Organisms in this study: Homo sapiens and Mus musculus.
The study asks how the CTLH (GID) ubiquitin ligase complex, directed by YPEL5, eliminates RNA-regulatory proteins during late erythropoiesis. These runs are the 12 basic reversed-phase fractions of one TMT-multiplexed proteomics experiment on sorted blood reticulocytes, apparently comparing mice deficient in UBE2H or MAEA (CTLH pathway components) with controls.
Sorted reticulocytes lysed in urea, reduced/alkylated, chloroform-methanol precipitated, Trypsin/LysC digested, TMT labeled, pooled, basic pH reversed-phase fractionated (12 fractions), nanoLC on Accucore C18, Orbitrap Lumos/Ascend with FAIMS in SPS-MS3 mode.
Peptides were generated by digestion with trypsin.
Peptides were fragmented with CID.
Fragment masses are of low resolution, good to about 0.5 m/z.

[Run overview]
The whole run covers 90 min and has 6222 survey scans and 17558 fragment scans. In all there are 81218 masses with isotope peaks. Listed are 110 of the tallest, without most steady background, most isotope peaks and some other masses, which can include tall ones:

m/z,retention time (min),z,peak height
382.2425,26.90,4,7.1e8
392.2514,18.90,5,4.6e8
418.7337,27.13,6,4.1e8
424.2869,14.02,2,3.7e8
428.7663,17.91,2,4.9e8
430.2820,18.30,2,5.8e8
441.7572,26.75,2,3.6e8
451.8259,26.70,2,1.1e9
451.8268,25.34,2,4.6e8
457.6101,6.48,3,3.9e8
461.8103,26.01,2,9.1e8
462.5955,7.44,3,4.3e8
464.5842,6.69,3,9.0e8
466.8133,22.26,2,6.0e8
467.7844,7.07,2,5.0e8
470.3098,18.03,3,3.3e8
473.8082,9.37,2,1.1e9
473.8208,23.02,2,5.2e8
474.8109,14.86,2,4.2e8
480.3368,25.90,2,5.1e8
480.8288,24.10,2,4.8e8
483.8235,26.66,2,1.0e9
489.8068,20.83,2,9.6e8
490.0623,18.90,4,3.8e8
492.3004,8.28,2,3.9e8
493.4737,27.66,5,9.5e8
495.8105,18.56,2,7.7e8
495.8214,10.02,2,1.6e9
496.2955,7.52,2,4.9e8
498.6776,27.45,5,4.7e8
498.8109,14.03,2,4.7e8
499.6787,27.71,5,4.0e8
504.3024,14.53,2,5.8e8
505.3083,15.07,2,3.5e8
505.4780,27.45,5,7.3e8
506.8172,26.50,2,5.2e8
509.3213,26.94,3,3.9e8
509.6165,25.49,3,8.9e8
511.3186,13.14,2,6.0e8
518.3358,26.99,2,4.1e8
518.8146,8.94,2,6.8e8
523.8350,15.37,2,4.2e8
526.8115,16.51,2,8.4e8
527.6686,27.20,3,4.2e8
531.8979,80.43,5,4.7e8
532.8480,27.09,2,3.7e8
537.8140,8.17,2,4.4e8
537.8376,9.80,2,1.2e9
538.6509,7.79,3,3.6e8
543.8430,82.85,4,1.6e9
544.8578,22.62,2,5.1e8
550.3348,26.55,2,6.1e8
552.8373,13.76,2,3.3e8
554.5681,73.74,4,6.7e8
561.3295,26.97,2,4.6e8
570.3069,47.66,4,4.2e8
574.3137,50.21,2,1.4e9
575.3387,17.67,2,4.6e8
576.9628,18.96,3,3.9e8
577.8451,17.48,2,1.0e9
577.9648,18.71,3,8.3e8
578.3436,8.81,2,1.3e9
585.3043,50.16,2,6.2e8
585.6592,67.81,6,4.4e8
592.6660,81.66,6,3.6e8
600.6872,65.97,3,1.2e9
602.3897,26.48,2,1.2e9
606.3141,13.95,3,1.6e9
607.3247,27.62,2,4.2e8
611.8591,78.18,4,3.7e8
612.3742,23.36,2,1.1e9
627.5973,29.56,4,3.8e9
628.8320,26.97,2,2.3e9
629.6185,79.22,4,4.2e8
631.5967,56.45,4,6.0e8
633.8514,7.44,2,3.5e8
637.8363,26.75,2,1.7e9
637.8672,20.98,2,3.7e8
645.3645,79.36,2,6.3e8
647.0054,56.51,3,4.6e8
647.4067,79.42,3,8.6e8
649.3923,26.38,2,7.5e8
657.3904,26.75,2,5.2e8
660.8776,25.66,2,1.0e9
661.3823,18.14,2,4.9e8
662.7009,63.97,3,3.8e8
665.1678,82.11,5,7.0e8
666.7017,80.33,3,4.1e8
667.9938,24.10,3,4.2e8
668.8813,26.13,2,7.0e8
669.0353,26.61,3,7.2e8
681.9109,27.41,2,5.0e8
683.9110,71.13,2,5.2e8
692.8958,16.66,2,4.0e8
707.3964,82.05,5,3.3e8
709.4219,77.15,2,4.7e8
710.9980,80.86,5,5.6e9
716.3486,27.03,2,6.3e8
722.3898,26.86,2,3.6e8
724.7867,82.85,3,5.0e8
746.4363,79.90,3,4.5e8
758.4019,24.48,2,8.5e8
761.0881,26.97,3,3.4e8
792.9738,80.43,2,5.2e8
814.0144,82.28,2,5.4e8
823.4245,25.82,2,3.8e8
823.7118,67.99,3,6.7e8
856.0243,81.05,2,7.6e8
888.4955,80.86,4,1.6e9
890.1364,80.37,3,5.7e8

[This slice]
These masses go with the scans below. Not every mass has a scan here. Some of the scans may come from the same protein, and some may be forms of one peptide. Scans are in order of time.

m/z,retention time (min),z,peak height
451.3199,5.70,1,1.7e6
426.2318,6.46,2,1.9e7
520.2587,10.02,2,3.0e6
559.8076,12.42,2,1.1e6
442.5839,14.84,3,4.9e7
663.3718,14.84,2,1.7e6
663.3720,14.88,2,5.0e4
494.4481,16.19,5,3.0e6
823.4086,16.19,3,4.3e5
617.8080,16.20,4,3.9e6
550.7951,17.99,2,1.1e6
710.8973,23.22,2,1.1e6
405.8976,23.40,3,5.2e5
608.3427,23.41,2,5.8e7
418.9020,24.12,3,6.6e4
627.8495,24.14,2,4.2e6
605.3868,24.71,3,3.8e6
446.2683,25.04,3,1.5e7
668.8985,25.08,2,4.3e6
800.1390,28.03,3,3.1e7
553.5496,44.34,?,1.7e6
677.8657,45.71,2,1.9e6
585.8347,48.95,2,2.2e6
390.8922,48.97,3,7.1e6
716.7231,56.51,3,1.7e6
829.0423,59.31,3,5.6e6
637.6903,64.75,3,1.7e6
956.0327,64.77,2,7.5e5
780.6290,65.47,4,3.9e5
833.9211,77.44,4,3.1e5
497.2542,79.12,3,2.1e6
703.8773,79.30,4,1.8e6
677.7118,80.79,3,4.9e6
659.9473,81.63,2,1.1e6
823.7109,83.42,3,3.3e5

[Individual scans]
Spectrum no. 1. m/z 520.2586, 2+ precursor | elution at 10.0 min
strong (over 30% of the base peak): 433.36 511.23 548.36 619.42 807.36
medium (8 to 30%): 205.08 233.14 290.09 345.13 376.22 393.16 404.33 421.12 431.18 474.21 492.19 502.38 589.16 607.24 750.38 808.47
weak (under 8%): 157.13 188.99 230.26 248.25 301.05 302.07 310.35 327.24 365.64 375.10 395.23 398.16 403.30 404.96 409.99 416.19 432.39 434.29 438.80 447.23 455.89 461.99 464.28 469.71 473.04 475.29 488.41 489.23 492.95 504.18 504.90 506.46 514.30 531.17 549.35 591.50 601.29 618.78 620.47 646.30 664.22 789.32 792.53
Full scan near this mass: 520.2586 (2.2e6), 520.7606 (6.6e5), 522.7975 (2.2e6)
Proposed peptide: TMGMADGK[TMT6plex] (near certain)
Protein: Deubiquitinating protein VCPIP1 (Vcpip1, Q8CDG3)
Marked peaks: y1 (376.22), y2 (433.36), y3 (548.36), y4 (619.42), y5 (750.38), y6 (807.36), y6(2+) (404.33), y7(2+) (469.71), b2 (233.14), b3 (290.09), b4 (421.12), b5 (492.19), b6 (607.24), b7 (664.22), y2-NH3 (416.19), y4-H2O (601.29), y6-H2O (789.32), b5-H2O (474.21), b6-H2O (589.16), b7-H2O (646.30), a2 (205.08), a4 (393.16), prec-H2O(2+) (511.23), y2 iso1 (434.29), b5-H2O iso1 (475.29), y3 iso1 (549.35), y4 iso1 (620.47), y6 iso1 (808.47)

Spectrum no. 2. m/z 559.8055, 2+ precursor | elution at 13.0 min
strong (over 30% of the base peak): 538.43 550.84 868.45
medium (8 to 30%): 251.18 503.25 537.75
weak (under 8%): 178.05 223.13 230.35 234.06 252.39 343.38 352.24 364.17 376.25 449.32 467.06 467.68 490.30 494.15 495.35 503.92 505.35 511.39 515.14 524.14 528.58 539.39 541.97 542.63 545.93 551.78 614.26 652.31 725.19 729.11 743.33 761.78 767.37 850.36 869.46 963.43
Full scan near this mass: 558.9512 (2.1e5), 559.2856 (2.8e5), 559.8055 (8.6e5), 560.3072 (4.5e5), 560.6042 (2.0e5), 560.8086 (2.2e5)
Proposed peptide: IHTDFEK[TMT6plex] (near certain)
Protein: Obg-like ATPase 1 (Ola1, Q9CZ30)
Marked peaks: y1 (376.25), y2 (505.35), y3 (652.31), y4 (767.37), y5 (868.45), y6(2+) (503.25), b2 (251.18), b3 (352.24), b4 (467.06), b5 (614.26), b6 (743.33), y5-H2O (850.36), b4-H2O (449.32), prec-H2O(2+) (550.84), y5 iso1 (869.46)

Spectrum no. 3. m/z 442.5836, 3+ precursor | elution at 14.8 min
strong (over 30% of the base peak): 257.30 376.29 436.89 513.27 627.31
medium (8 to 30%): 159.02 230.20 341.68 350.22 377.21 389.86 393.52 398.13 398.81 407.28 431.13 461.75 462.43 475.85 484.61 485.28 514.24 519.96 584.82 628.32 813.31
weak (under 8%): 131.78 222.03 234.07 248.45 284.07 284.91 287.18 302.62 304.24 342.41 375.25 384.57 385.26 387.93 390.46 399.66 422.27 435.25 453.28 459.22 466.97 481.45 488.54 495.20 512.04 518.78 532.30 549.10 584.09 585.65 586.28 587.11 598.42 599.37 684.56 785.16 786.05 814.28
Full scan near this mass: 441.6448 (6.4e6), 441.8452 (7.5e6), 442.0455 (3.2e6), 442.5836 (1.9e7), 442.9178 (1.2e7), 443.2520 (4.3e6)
Proposed peptide: [TMT6plex]-GPENWHK[TMT6plex] (near certain)
Protein: Carbonic anhydrase 2 (Ca2, P00920)
Marked peaks: y1 (376.29), y3(2+) (350.22), b1 (287.18), b4 (627.31), b6(2+) (475.85), a3 (485.28), y2(2+) or b3(2+) (257.30), b5(2+) or y4(2+) (407.28), y2 or b3 (513.27), b5 or y4 (813.31), prec-H2O(3+) (436.89), imm(W) (159.02), y1 iso1 (377.21), b4 iso1 (628.32)

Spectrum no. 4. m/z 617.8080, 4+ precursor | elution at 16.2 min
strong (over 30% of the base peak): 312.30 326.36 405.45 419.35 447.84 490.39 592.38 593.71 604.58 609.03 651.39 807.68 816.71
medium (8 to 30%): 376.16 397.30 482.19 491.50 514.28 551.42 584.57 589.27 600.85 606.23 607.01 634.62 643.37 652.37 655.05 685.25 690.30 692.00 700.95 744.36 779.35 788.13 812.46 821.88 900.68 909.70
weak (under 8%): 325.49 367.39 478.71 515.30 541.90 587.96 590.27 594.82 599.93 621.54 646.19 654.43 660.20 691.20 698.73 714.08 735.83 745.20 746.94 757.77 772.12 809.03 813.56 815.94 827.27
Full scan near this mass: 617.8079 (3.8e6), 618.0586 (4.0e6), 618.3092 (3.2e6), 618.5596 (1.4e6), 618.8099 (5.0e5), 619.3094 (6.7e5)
Proposed peptide: [TMT6plex]-HFHWGSSDGQGSEHTVNK[TMT6plex] (near certain)
Protein: Carbonic anhydrase 2 (Ca2, P00920)
Marked peaks: y1 (376.16), y2 (490.39), y3 (589.27), y4 (690.30), y10(2+) (643.37), y11(2+) (700.95), y12(2+) (744.36), y13(2+) (788.13), y14(2+) (816.71), y15(2+) (909.70), b1 (367.39), b2 (514.28), b3 (651.39), b3(2+) (326.36), b4(2+) (419.35), b5(2+) (447.84), b8(2+) (592.38), b10(2+) (685.25), b14(3+) (593.71), y11-H2O(2+) (692.00), b13-H2O(2+) (812.46), b2 iso1 (515.30), y3 iso1 (590.27), b3 iso1 (652.37), y4 iso1 (691.20)

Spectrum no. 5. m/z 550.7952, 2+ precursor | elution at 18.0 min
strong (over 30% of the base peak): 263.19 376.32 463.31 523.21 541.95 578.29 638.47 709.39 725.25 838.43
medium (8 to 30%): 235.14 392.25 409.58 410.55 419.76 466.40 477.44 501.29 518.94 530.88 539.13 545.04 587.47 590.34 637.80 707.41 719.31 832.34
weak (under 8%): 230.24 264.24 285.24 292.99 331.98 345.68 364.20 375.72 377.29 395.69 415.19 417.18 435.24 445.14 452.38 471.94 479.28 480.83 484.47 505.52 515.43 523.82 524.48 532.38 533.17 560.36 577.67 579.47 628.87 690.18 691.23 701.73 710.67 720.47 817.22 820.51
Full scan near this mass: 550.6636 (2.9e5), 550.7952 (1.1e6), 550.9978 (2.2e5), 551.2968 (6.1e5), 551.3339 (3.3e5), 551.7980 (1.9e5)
Proposed peptide: VYEADFK[TMT6plex] (near certain)
Protein: Transcription factor A, mitochondrial (Tfam, P40630)
Marked peaks: y1 (376.32), y2 (523.21), y3 (638.47), y4 (709.39), y5 (838.43), y5(2+) (419.76), y6(2+) (501.29), b2 (263.19), b3 (392.25), b4 (463.31), b5 (578.29), b6 (725.25), y5-H2O (820.51), b5-H2O (560.36), b6-H2O (707.41), a2 (235.14), a3 (364.20), prec-H2O(2+) (541.95), y1 iso1 (377.29), b5 iso1 (579.47)

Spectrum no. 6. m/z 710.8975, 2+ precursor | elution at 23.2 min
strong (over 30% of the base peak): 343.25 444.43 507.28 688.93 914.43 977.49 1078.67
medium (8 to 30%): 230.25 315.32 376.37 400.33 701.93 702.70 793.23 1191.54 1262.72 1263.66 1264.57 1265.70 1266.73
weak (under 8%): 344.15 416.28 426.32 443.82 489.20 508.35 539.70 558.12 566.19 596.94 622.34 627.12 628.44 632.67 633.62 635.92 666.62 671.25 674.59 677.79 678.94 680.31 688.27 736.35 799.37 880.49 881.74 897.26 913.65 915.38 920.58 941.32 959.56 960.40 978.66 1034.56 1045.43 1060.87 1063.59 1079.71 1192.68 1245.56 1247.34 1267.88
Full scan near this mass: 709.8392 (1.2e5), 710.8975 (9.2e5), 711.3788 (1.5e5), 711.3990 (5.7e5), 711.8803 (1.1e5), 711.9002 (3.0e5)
Proposed peptide: [TMT6plex]-LTPSGNDMK[TMT6plex] (near certain)
Protein: Intermembrane lipid transfer protein VPS13A (Vps13a, Q5H8C4)
Marked peaks: y1 (376.37), y2 (507.28), y3 (622.34), y4 (736.35), y5 (793.23), y6 (880.49), y7 (977.49), y8 (1078.67), b1 (343.25), b2 (444.43), b4 (628.44), b6 (799.37), b7 (914.43), b8 (1045.43), y7-H2O (959.56), b2-H2O (426.32), a1 (315.32), a2 (416.28), prec-H2O(2+) (701.93), y2 iso1 (508.35), b7 iso1 (915.38), y7 iso1 (978.66), y8 iso1 (1079.71)

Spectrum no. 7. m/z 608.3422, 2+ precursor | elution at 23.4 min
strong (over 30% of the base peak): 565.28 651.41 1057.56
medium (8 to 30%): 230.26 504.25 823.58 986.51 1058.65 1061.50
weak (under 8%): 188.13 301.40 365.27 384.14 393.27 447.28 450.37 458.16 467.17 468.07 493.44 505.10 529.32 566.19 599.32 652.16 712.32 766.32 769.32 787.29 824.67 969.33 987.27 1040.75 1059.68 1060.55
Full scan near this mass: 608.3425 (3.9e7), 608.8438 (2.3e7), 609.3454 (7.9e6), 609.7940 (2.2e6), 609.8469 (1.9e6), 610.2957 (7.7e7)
Proposed peptide: [TMT6plex]-YGDFGK[TMT6plex]A (near certain)
Protein: Carbonic anhydrase 2 (Ca2, P00920)
Marked peaks: y2 (447.28), y3 (504.25), y4 (651.41), y5 (766.32), y6 (823.58), b1 (393.27), b2 (450.37), b3 (565.28), b4 (712.32), b5 (769.32), a1 (365.27), prec-H2O(2+) (599.32), y3 iso1 (505.10), b3 iso1 (566.19), y6 iso1 (824.67)

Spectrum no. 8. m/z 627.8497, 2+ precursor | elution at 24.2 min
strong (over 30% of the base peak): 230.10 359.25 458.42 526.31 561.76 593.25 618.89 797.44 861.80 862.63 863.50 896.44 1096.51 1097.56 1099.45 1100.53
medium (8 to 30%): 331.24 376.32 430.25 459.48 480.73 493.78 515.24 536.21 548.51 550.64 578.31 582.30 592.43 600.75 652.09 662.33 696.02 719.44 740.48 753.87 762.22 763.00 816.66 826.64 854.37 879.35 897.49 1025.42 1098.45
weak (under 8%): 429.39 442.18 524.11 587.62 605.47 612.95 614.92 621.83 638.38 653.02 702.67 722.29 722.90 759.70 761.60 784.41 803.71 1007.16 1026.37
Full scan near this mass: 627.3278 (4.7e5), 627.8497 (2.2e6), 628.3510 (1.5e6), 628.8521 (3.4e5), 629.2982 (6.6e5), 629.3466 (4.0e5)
Proposed peptide: [TMT6plex]-EVGFGC[Carbamidomethyl]K[TMT6plex] (near certain)
Protein: Parkinson disease protein 7 homolog (Park7, Q99LX0)
Marked peaks: y1 (376.32), y2 (536.21), y3 (593.25), y4 (740.48), y5 (797.44), y6 (896.44), b1 (359.25), b2 (458.42), b3 (515.24), b4 (662.33), b5 (719.44), b6 (879.35), a1 (331.24), a2 (430.25), prec-H2O(2+) (618.89), b2 iso1 (459.48), y6 iso1 (897.49)

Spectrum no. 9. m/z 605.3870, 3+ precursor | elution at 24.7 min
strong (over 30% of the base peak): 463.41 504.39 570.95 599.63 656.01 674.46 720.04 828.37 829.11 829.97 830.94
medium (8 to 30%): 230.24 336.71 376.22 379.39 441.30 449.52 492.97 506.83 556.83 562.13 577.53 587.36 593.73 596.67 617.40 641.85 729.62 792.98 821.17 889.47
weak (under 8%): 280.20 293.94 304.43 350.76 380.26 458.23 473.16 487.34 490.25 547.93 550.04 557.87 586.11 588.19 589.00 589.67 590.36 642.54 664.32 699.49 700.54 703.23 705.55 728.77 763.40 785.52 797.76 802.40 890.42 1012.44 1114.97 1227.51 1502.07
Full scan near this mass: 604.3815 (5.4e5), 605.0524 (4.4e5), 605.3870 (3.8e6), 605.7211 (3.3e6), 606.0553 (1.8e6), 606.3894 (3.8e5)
Proposed peptide: [TMT6plex]-K[TMT6plex]IGPASQGLQK[TMT6plex] (near certain)
Protein: Carbonic anhydrase 2 (Ca2, P00920)
Marked peaks: y1 (376.22), y2 (504.39), y3 (617.40), y4 (674.46), y5 (802.40), y6 (889.47), y10 (1227.51), b1 (587.36), b2 (700.54), b2(2+) (350.76), b3(2+) (379.39), b5(2+) (463.41), b6(2+) (506.83), b7(2+) (570.95), b9(2+) (656.01), b10(2+) (720.04), y2-NH3 (487.34), y5-NH3 (785.52), b7-H2O(2+) (562.13), b8-H2O(2+) (590.36), a3 (729.62), b1 iso1 (588.19), y6 iso1 (890.42)

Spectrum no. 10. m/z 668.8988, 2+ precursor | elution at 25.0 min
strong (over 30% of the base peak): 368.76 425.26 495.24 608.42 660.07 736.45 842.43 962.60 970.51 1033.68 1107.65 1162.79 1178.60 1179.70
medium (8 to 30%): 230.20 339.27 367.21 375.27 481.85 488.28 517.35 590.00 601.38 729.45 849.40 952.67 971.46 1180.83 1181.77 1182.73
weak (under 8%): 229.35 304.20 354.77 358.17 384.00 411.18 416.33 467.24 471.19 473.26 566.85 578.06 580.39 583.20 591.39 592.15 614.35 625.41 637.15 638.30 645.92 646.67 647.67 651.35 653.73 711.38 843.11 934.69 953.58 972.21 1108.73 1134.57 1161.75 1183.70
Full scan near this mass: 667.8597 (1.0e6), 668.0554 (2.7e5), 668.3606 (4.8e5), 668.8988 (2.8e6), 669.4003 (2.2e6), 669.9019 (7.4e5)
Proposed peptide: [TMT6plex]-HQLQLLAER (near certain)
Protein: Glutamine--tRNA ligase (Qars1, Q8BML9)
Marked peaks: y2 (304.20), y3 (375.27), y4 (488.28), y5 (601.38), y6 (729.45), y7 (842.43), y8 (970.51), b1 (367.21), b2 (495.24), b3 (608.42), b4 (736.45), b4(2+) (368.76), b5 (849.40), b5(2+) (425.26), b6 (962.60), b6(2+) (481.85), b7 (1033.68), b7(2+) (517.35), b8 (1162.79), y3-NH3 (358.17), y4-NH3 (471.19), y6-H2O (711.38), b3-NH3 (591.39), a1 (339.27), a2 (467.24), a3 (580.39), a6 (934.69), prec-H2O(2+) (660.07), y8 iso1 (971.46)

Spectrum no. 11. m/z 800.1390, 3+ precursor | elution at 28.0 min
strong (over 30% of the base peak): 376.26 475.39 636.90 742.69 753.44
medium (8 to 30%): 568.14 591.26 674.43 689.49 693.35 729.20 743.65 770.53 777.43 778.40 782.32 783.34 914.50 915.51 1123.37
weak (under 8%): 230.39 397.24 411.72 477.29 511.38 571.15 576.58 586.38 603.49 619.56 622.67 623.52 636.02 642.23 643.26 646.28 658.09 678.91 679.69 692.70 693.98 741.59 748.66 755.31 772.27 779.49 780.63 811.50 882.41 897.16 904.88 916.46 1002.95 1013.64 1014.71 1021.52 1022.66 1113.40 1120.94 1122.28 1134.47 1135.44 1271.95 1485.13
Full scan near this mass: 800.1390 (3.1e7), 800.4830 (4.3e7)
Proposed peptide: [TMT6plex]-K[TMT6plex]YAAELHLVHWNTK[TMT6plex] with an M+1 precursor (near certain)
Protein: Carbonic anhydrase 2 (Ca2, P00920)
Marked peaks: y1 (376.26), y2 (477.29), y3 (591.26), y4 (777.43), y5 (914.50), y6 (1013.64), y10(2+) (753.44), b5 (1021.52), b5(2+) (511.38), b6(2+) (568.14), b8(2+) (693.35), b9(2+) (742.69)

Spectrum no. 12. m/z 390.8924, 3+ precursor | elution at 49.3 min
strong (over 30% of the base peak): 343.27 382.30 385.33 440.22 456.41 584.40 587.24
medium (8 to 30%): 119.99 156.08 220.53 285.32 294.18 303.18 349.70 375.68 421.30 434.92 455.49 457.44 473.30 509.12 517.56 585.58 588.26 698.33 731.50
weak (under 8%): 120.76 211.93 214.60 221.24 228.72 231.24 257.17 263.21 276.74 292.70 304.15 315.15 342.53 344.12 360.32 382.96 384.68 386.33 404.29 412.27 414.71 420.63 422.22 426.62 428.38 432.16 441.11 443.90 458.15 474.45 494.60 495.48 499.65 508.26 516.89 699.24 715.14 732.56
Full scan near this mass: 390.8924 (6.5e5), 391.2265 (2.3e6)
Proposed peptide: [TMT6plex]-LIQFHFH (near certain)
Protein: Carbonic anhydrase 2 (Ca2, P00920)
Marked peaks: y1 (156.08), y2 (303.18), y3 (440.22), y3(2+) (220.53), y4 (587.24), y4(2+) (294.18), y6(2+) (414.71), b1 (343.27), b2 (456.41), b3 (584.40), b4 (731.50), b5(2+) (434.92), y5-NH3 (698.33), imm(F) (119.99), y3 iso1 (441.11), b2 iso1 (457.44), b3 iso1 (585.58), y4 iso1 (588.26), b4 iso1 (732.56)

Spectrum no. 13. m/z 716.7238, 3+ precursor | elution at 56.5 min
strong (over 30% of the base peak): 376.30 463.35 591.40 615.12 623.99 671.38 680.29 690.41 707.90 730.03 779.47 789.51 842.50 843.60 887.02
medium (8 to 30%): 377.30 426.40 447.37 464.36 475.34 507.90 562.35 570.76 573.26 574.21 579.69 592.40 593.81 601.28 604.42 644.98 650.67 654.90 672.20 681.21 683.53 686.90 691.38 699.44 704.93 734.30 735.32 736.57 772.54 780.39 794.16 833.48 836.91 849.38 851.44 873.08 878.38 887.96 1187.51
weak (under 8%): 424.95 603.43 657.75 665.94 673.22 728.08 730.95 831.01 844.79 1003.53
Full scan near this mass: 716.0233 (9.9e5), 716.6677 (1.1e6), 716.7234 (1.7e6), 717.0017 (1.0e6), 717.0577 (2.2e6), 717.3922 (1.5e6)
Proposed peptide: [TMT6plex]-YYSAHYMTLVVQSK[TMT6plex] (near certain)
Protein: Nardilysin (Nrdc, Q8BHG1)
Marked peaks: y1 (376.30), y2 (463.35), y3 (591.40), y4 (690.41), y5 (789.51), y7 (1003.53), b5 (851.44), b5(2+) (426.40), b6(2+) (507.90), b7(2+) (573.26), b8(2+) (623.99), b9(2+) (680.29), b10(2+) (730.03), b11(2+) (779.47), b12(2+) (843.60), b13(2+) (887.02), y5-NH3 (772.54), b5-H2O (833.48), b9-H2O(2+) (671.38), y1 iso1 (377.30), y2 iso1 (464.36), y3 iso1 (592.40), y4 iso1 (691.38)

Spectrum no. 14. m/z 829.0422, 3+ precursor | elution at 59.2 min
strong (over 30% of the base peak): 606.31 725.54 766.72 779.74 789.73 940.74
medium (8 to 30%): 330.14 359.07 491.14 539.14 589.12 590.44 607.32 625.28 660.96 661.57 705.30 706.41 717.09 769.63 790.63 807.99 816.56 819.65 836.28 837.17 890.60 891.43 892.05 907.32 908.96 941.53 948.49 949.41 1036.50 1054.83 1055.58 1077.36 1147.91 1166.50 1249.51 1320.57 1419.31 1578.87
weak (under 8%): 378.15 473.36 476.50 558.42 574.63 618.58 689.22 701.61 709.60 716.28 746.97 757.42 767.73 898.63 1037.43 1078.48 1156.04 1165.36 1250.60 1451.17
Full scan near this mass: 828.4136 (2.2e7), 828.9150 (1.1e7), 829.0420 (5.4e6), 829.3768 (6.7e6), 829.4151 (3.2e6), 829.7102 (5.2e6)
Proposed peptide: [TMT6plex]-TLNFNEEGDAEEAM[Oxidation]VDNWR (toss-up) / [TMT6plex]-TLNFNEEGDAEEAMVDNW[Oxidation]R (toss-up)
Protein: Carbonic anhydrase 2 (Ca2, P00920)
Marked peaks for the leading candidate: y4 (590.44), y5 (689.22), y6 (836.28), y7 (907.32), y8 (1036.50), y9 (1165.36), y10(2+) (618.58), y13(2+) (769.63), b3 (558.42), b4 (705.30), b5 (819.65), b7 (1077.36), b9 (1249.51), b9(2+) (625.28), b10 (1320.57), b10(2+) (660.96), b11(2+) (725.54), b12 (1578.87), b12(2+) (789.73), b18(2+) (1156.04), b11-H2O(2+) (716.28), b13-H2O(2+) (816.56), b6 or b15(2+) (948.49), b4 iso1 (706.41), y6 iso1 (837.17), y8 iso1 (1037.43), b7 iso1 (1078.48), b9 iso1 (1250.60)

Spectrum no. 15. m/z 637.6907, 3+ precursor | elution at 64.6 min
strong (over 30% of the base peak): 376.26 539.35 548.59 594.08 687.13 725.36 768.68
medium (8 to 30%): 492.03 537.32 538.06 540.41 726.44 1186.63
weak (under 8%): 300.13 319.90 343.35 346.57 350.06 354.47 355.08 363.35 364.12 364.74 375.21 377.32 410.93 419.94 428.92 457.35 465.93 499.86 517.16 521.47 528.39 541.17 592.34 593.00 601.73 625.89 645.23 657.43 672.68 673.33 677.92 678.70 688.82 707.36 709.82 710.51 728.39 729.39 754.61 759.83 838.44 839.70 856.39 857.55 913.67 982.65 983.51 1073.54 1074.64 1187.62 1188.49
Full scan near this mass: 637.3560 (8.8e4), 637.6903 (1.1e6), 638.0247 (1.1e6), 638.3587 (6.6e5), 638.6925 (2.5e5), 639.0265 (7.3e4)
Proposed peptide: [TMT6plex]-IVNTAQGC[Carbamidomethyl]LWYK[TMT6plex] (near certain)
Protein: Nardilysin (Nrdc, Q8BHG1)
Marked peaks: y1 (376.26), y2 (539.35), y3 (725.36), y3(2+) (363.35), y5(2+) (499.86), y7(2+) (592.34), b5 (728.39), b6 (856.39), b6(2+) (428.92), b7(2+) (457.35), b8 (1073.54), b8(2+) (537.32), b9 (1186.63), b9(2+) (594.08), b10(2+) (687.13), b11(2+) (768.68), y1 iso1 (377.32), y2 iso1 (540.41), y3 iso1 (726.44), b6 iso1 (857.55), b8 iso1 (1074.64), b9 iso1 (1187.62)

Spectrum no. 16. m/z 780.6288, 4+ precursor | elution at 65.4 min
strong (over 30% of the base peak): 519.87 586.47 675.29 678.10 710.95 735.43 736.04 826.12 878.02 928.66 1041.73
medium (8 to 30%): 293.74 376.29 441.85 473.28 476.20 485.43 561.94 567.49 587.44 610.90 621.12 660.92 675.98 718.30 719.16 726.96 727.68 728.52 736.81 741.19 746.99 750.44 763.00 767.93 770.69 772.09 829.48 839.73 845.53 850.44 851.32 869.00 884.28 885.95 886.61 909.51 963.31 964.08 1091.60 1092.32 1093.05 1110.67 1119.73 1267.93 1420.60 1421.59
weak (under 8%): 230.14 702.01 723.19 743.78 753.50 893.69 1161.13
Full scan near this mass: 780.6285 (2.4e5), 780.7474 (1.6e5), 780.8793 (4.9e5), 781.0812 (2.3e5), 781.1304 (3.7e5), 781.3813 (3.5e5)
Proposed peptide: TLNFNEEGDAEEAMVDNW[Oxidation]RPAQPLK[TMT6plex] (likely) / TLNFNEEGDAEEAM[Oxidation]VDNWRPAQPLK[TMT6plex] (long shot)
Protein: Carbonic anhydrase 2 (Ca2, P00920)
Marked peaks for the leading candidate: y1 (376.29), y3 (586.47), y3(2+) (293.74), y6(2+) (441.85), y7(2+) (519.87), y8(2+) (621.12), y9(2+) (678.10), y10(2+) (735.43), y12(2+) (850.44), y12(3+) (567.49), y13(2+) (885.95), b4 (476.20), b10 (1091.60), b12(2+) (675.29), b13 (1420.60), b13(2+) (710.95), b15(2+) (826.12), b18(2+) (1041.73), b19(2+) (1119.73), b22(2+) (1267.93), b13-H2O(2+) (702.01), b19-H2O(2+) (1110.67), y3 iso1 (587.44), b13 iso1 (1421.59)

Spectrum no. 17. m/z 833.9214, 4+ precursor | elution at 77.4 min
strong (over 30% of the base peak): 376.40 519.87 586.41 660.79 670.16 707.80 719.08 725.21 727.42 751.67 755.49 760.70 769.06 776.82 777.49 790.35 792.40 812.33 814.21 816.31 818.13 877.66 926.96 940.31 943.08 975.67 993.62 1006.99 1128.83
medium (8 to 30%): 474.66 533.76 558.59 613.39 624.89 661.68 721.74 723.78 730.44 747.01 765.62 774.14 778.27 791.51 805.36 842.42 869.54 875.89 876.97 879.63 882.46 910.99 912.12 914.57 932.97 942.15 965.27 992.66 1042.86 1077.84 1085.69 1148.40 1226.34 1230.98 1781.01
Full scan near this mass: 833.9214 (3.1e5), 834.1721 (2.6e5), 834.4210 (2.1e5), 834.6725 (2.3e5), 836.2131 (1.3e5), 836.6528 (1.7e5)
Proposed peptide: [TMT6plex]-TLNFNEEGDAEEAMVDNWRPAQPLK[TMT6plex] (near certain)
Protein: Carbonic anhydrase 2 (Ca2, P00920)
Marked peaks: y1 (376.40), y3 (586.41), y6 (882.46), y7(2+) (519.87), y9(2+) (670.16), y10(2+) (727.42), y12(2+) (842.42), y15(2+) (1006.99), y16(2+) (1042.86), y18(2+) (1128.83), y21(3+) (876.97), b3 (558.59), b12(2+) (790.35), b14 (1781.01), b15(2+) (940.31), b18(2+) (1148.40), b19(2+) (1226.34), b13-H2O(2+) (816.31)

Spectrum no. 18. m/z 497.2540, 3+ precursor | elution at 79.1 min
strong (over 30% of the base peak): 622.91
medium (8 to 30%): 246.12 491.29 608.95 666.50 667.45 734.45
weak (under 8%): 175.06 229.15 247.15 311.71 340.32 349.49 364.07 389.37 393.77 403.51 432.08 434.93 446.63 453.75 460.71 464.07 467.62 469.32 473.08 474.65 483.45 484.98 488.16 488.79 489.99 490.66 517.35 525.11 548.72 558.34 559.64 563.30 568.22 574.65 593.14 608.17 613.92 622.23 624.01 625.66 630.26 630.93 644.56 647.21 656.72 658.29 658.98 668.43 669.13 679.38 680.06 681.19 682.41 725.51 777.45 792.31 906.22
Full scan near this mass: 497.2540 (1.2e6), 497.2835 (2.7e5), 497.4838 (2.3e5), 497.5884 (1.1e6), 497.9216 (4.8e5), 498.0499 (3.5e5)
Proposed peptide: [TMT6plex]-FNMGLLMGEAR, carrying a sodium ion in place of a proton (+21.982 Da) at an undetermined site (very likely)
Protein: Glutamine--tRNA ligase (Qars1, Q8BML9)
Marked peaks: y1 (175.06), y2 (246.12), b3 (622.23), b4 (679.38), b5 (792.31), b9(2+) (622.91), b10(2+) (658.29), y2-NH3 (229.15)

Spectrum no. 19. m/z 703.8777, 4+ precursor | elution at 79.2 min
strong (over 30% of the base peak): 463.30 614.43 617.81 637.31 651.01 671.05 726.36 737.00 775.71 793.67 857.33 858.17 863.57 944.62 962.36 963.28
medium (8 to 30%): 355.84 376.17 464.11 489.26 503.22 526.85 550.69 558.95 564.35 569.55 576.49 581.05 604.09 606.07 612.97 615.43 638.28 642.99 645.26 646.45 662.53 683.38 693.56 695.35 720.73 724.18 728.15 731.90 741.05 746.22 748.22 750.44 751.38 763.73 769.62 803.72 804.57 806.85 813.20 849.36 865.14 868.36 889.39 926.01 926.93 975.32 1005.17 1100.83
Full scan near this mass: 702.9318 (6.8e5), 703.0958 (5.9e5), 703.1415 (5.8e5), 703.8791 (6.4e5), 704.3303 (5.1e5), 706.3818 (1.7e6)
Proposed peptide: [TMT6plex]-EYDLIVHQLATYPDVNNSIK[TMT6plex] and a sodium ion in place of a proton (+21.982 Da), position not fixed by the fragments (very likely)
Protein: Vacuolar protein sorting-associated protein 26A (Vps26a, P40336)
Marked peaks: y1 (376.17), y2 (489.26), y3 (576.49), y8(2+) (569.55), y11(2+) (737.00), y12(2+) (793.67), y13(2+) (857.33), y14(2+) (926.01), y14(3+) (617.81), y17(3+) (726.36), b3 (637.31), b4 (750.44), b5 (863.57), b6 (962.36), b8(2+) (614.43), b9(2+) (671.05), b15(2+) (1005.17), b6-H2O (944.62), y15(3+) or y9(2+) (651.01), b3 iso1 (638.28), b4 iso1 (751.38)

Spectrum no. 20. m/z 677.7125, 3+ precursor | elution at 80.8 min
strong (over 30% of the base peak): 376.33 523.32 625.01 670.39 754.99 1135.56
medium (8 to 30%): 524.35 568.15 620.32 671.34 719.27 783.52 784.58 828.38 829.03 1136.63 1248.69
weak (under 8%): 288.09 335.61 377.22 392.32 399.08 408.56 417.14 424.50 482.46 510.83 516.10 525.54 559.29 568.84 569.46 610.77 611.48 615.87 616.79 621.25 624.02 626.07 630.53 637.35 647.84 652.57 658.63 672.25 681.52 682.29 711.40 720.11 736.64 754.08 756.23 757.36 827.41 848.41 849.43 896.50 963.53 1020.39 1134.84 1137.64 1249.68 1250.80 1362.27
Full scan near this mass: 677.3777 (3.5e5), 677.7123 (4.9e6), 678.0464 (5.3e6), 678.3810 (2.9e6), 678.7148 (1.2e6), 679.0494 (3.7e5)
Proposed peptide: [TMT6plex]-NYIVEDGDIIFFK[TMT6plex] (near certain)
Protein: Obg-like ATPase 1 (Ola1, Q9CZ30)
Marked peaks: y1 (376.33), y2 (523.32), y3 (670.39), y4 (783.52), y4(2+) (392.32), b3 (620.32), b4 (719.27), b5 (848.41), b6 (963.53), b6(2+) (482.46), b8 (1135.56), b8(2+) (568.15), b9 (1248.69), b9(2+) (625.01), b10(2+) (681.52), b11(2+) (754.99), b12(2+) (828.38), b8-H2O(2+) (559.29), b9-H2O(2+) (615.87), y1 iso1 (377.22), y2 iso1 (524.35), b3 iso1 (621.25), y3 iso1 (671.34), b4 iso1 (720.11), y4 iso1 (784.58), b5 iso1 (849.43), b8 iso1 (1136.63), b9 iso1 (1249.68)

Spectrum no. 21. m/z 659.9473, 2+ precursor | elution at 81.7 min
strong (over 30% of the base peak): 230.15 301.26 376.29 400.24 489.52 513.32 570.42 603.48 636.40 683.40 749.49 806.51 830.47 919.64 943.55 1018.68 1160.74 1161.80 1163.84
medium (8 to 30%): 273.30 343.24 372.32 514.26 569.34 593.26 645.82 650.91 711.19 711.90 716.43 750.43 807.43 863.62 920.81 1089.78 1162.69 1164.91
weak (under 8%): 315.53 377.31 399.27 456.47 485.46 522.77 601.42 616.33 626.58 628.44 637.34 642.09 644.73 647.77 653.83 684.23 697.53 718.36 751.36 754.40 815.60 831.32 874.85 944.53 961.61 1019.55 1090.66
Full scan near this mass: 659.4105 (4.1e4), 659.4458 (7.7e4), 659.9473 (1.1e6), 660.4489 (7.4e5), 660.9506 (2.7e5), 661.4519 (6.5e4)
Proposed peptide: [TMT6plex]-AVLGIFLK[TMT6plex] (likely) / [TMT6plex]-AVIGIFLK[TMT6plex] (long shot)
Protein: Carbonic anhydrase 2 (Ca2, P00920) (or a close relative)
Marked peaks for the leading candidate: y1 (376.29), y2 (489.52), y3 (636.40), y4 (749.49), y5 (806.51), y6 (919.64), y7 (1018.68), b1 (301.26), b2 (400.24), b3 (513.32), b4 (570.42), b5 (683.40), b6 (830.47), b7 (943.55), a1 (273.30), a2 (372.32), a3 (485.46), prec-H2O(2+) (650.91), y1 iso1 (377.31), b3 iso1 (514.26), y3 iso1 (637.34), b5 iso1 (684.23), y4 iso1 (750.43), y5 iso1 (807.43), b6 iso1 (831.32), y6 iso1 (920.81), b7 iso1 (944.53), y7 iso1 (1019.55)

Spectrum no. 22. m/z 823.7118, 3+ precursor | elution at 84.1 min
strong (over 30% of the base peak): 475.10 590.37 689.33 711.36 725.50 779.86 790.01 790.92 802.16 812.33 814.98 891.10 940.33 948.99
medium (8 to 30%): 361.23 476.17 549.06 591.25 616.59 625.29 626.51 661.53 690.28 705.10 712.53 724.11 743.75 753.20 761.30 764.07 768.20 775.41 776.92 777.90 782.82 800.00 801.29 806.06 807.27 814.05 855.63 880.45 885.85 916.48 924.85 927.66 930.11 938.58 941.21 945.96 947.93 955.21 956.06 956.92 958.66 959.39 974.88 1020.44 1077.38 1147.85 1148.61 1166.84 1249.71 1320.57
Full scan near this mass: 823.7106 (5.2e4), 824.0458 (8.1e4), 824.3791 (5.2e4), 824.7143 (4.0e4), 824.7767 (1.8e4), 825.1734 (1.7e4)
Proposed peptide: [TMT6plex]-TLNFNEEGDAEEAMVDNWR (near certain)
Protein: Carbonic anhydrase 2 (Ca2, P00920)
Marked peaks: y2 (361.23), y3 (475.10), y4 (590.37), y5 (689.33), y8 (1020.44), y13(2+) (761.30), b7 (1077.38), b9 (1249.71), b9(2+) (625.29), b10 (1320.57), b11(2+) (725.50), b12(2+) (790.01), b14(2+) (891.10), b15(2+) (940.33), y4 iso1 (591.25)

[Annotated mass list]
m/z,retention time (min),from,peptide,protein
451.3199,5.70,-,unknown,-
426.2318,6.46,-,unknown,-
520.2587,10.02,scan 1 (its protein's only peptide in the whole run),TMGMADGK[TMT6plex],Vcpip1 (rests on one peptide)
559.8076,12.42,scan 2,IHTDFEK[TMT6plex],Ola1
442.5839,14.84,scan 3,[TMT6plex]-GPENWHK[TMT6plex],Ca2
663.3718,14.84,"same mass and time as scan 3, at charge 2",[TMT6plex]-GPENWHK[TMT6plex],Ca2
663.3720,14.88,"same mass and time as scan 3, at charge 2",[TMT6plex]-GPENWHK[TMT6plex],Ca2
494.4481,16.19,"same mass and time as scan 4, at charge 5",[TMT6plex]-HFHWGSSDGQGSEHTVNK[TMT6plex],Ca2
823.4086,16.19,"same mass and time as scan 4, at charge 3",[TMT6plex]-HFHWGSSDGQGSEHTVNK[TMT6plex],Ca2
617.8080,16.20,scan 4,[TMT6plex]-HFHWGSSDGQGSEHTVNK[TMT6plex],Ca2
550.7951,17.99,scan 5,VYEADFK[TMT6plex],Tfam
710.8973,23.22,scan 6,[TMT6plex]-LTPSGNDMK[TMT6plex],Vps13a
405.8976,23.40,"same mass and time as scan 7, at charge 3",[TMT6plex]-YGDFGK[TMT6plex]A,Ca2
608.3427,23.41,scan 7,[TMT6plex]-YGDFGK[TMT6plex]A,Ca2
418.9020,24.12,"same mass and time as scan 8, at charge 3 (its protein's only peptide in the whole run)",[TMT6plex]-EVGFGC[Carbamidomethyl]K[TMT6plex],Park7 (rests on one peptide)
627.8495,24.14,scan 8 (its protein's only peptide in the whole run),[TMT6plex]-EVGFGC[Carbamidomethyl]K[TMT6plex],Park7 (rests on one peptide)
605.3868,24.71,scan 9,[TMT6plex]-K[TMT6plex]IGPASQGLQK[TMT6plex],Ca2
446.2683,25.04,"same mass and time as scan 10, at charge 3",[TMT6plex]-HQLQLLAER,Qars1
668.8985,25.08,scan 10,[TMT6plex]-HQLQLLAER,Qars1
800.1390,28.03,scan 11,[TMT6plex]-K[TMT6plex]YAAELHLVHWNTK[TMT6plex] with an M+1 precursor,Ca2
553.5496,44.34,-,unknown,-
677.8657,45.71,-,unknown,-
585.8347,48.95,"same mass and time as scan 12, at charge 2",[TMT6plex]-LIQFHFH,Ca2
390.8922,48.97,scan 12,[TMT6plex]-LIQFHFH,Ca2
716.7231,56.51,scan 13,[TMT6plex]-YYSAHYMTLVVQSK[TMT6plex],Nrdc
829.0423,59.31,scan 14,[TMT6plex]-TLNFNEEGDAEEAM[Oxidation]VDNWR (site uncertain),Ca2
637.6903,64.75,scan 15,[TMT6plex]-IVNTAQGC[Carbamidomethyl]LWYK[TMT6plex],Nrdc
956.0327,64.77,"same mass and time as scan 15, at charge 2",[TMT6plex]-IVNTAQGC[Carbamidomethyl]LWYK[TMT6plex],Nrdc
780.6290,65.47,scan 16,TLNFNEEGDAEEAMVDNW[Oxidation]RPAQPLK[TMT6plex] (site uncertain),Ca2
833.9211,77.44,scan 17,[TMT6plex]-TLNFNEEGDAEEAMVDNWRPAQPLK[TMT6plex],Ca2
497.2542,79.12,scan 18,[TMT6plex]-FNMGLLMGEAR + a sodium ion in place of a proton (+21.982 Da) (site open),Qars1
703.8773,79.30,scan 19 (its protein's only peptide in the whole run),[TMT6plex]-EYDLIVHQLATYPDVNNSIK[TMT6plex] with a sodium ion in place of a proton (+21.982 Da); the site is not settled,Vps26a (rests on one peptide)
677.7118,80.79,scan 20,[TMT6plex]-NYIVEDGDIIFFK[TMT6plex],Ola1
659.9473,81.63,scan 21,[TMT6plex]-AVLGIFLK[TMT6plex] (I or L uncertain),Ca2 (or a close relative)
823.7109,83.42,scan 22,[TMT6plex]-TLNFNEEGDAEEAMVDNWR,Ca2

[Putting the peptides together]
- Scans 2 and 20: 2 peptides of Obg-like ATPase 1 (Ola1, Q9CZ30). These scans cover residues 334-340 and 374-386 of its 396 residues.
- Scans 3, 4, 7, 9, 11, 12, 14, 16, 17, 21 and 22: 9 peptides of Carbonic anhydrase 2 (Ca2, P00920). These scans cover residues 12-18, 90-111, 113-133, 141-158 and 227-251 of its 260 residues. 1 of the peptides could also come from a close relative.
- Scans 10 and 18: 2 peptides of Glutamine--tRNA ligase (Qars1, Q8BML9). These scans cover residues 133-141 and 144-154 of its 775 residues.
- Scans 13 and 15: 2 peptides of Nardilysin (Nrdc, Q8BHG1). These scans cover residues 384-397 and 694-705 of its 1161 residues.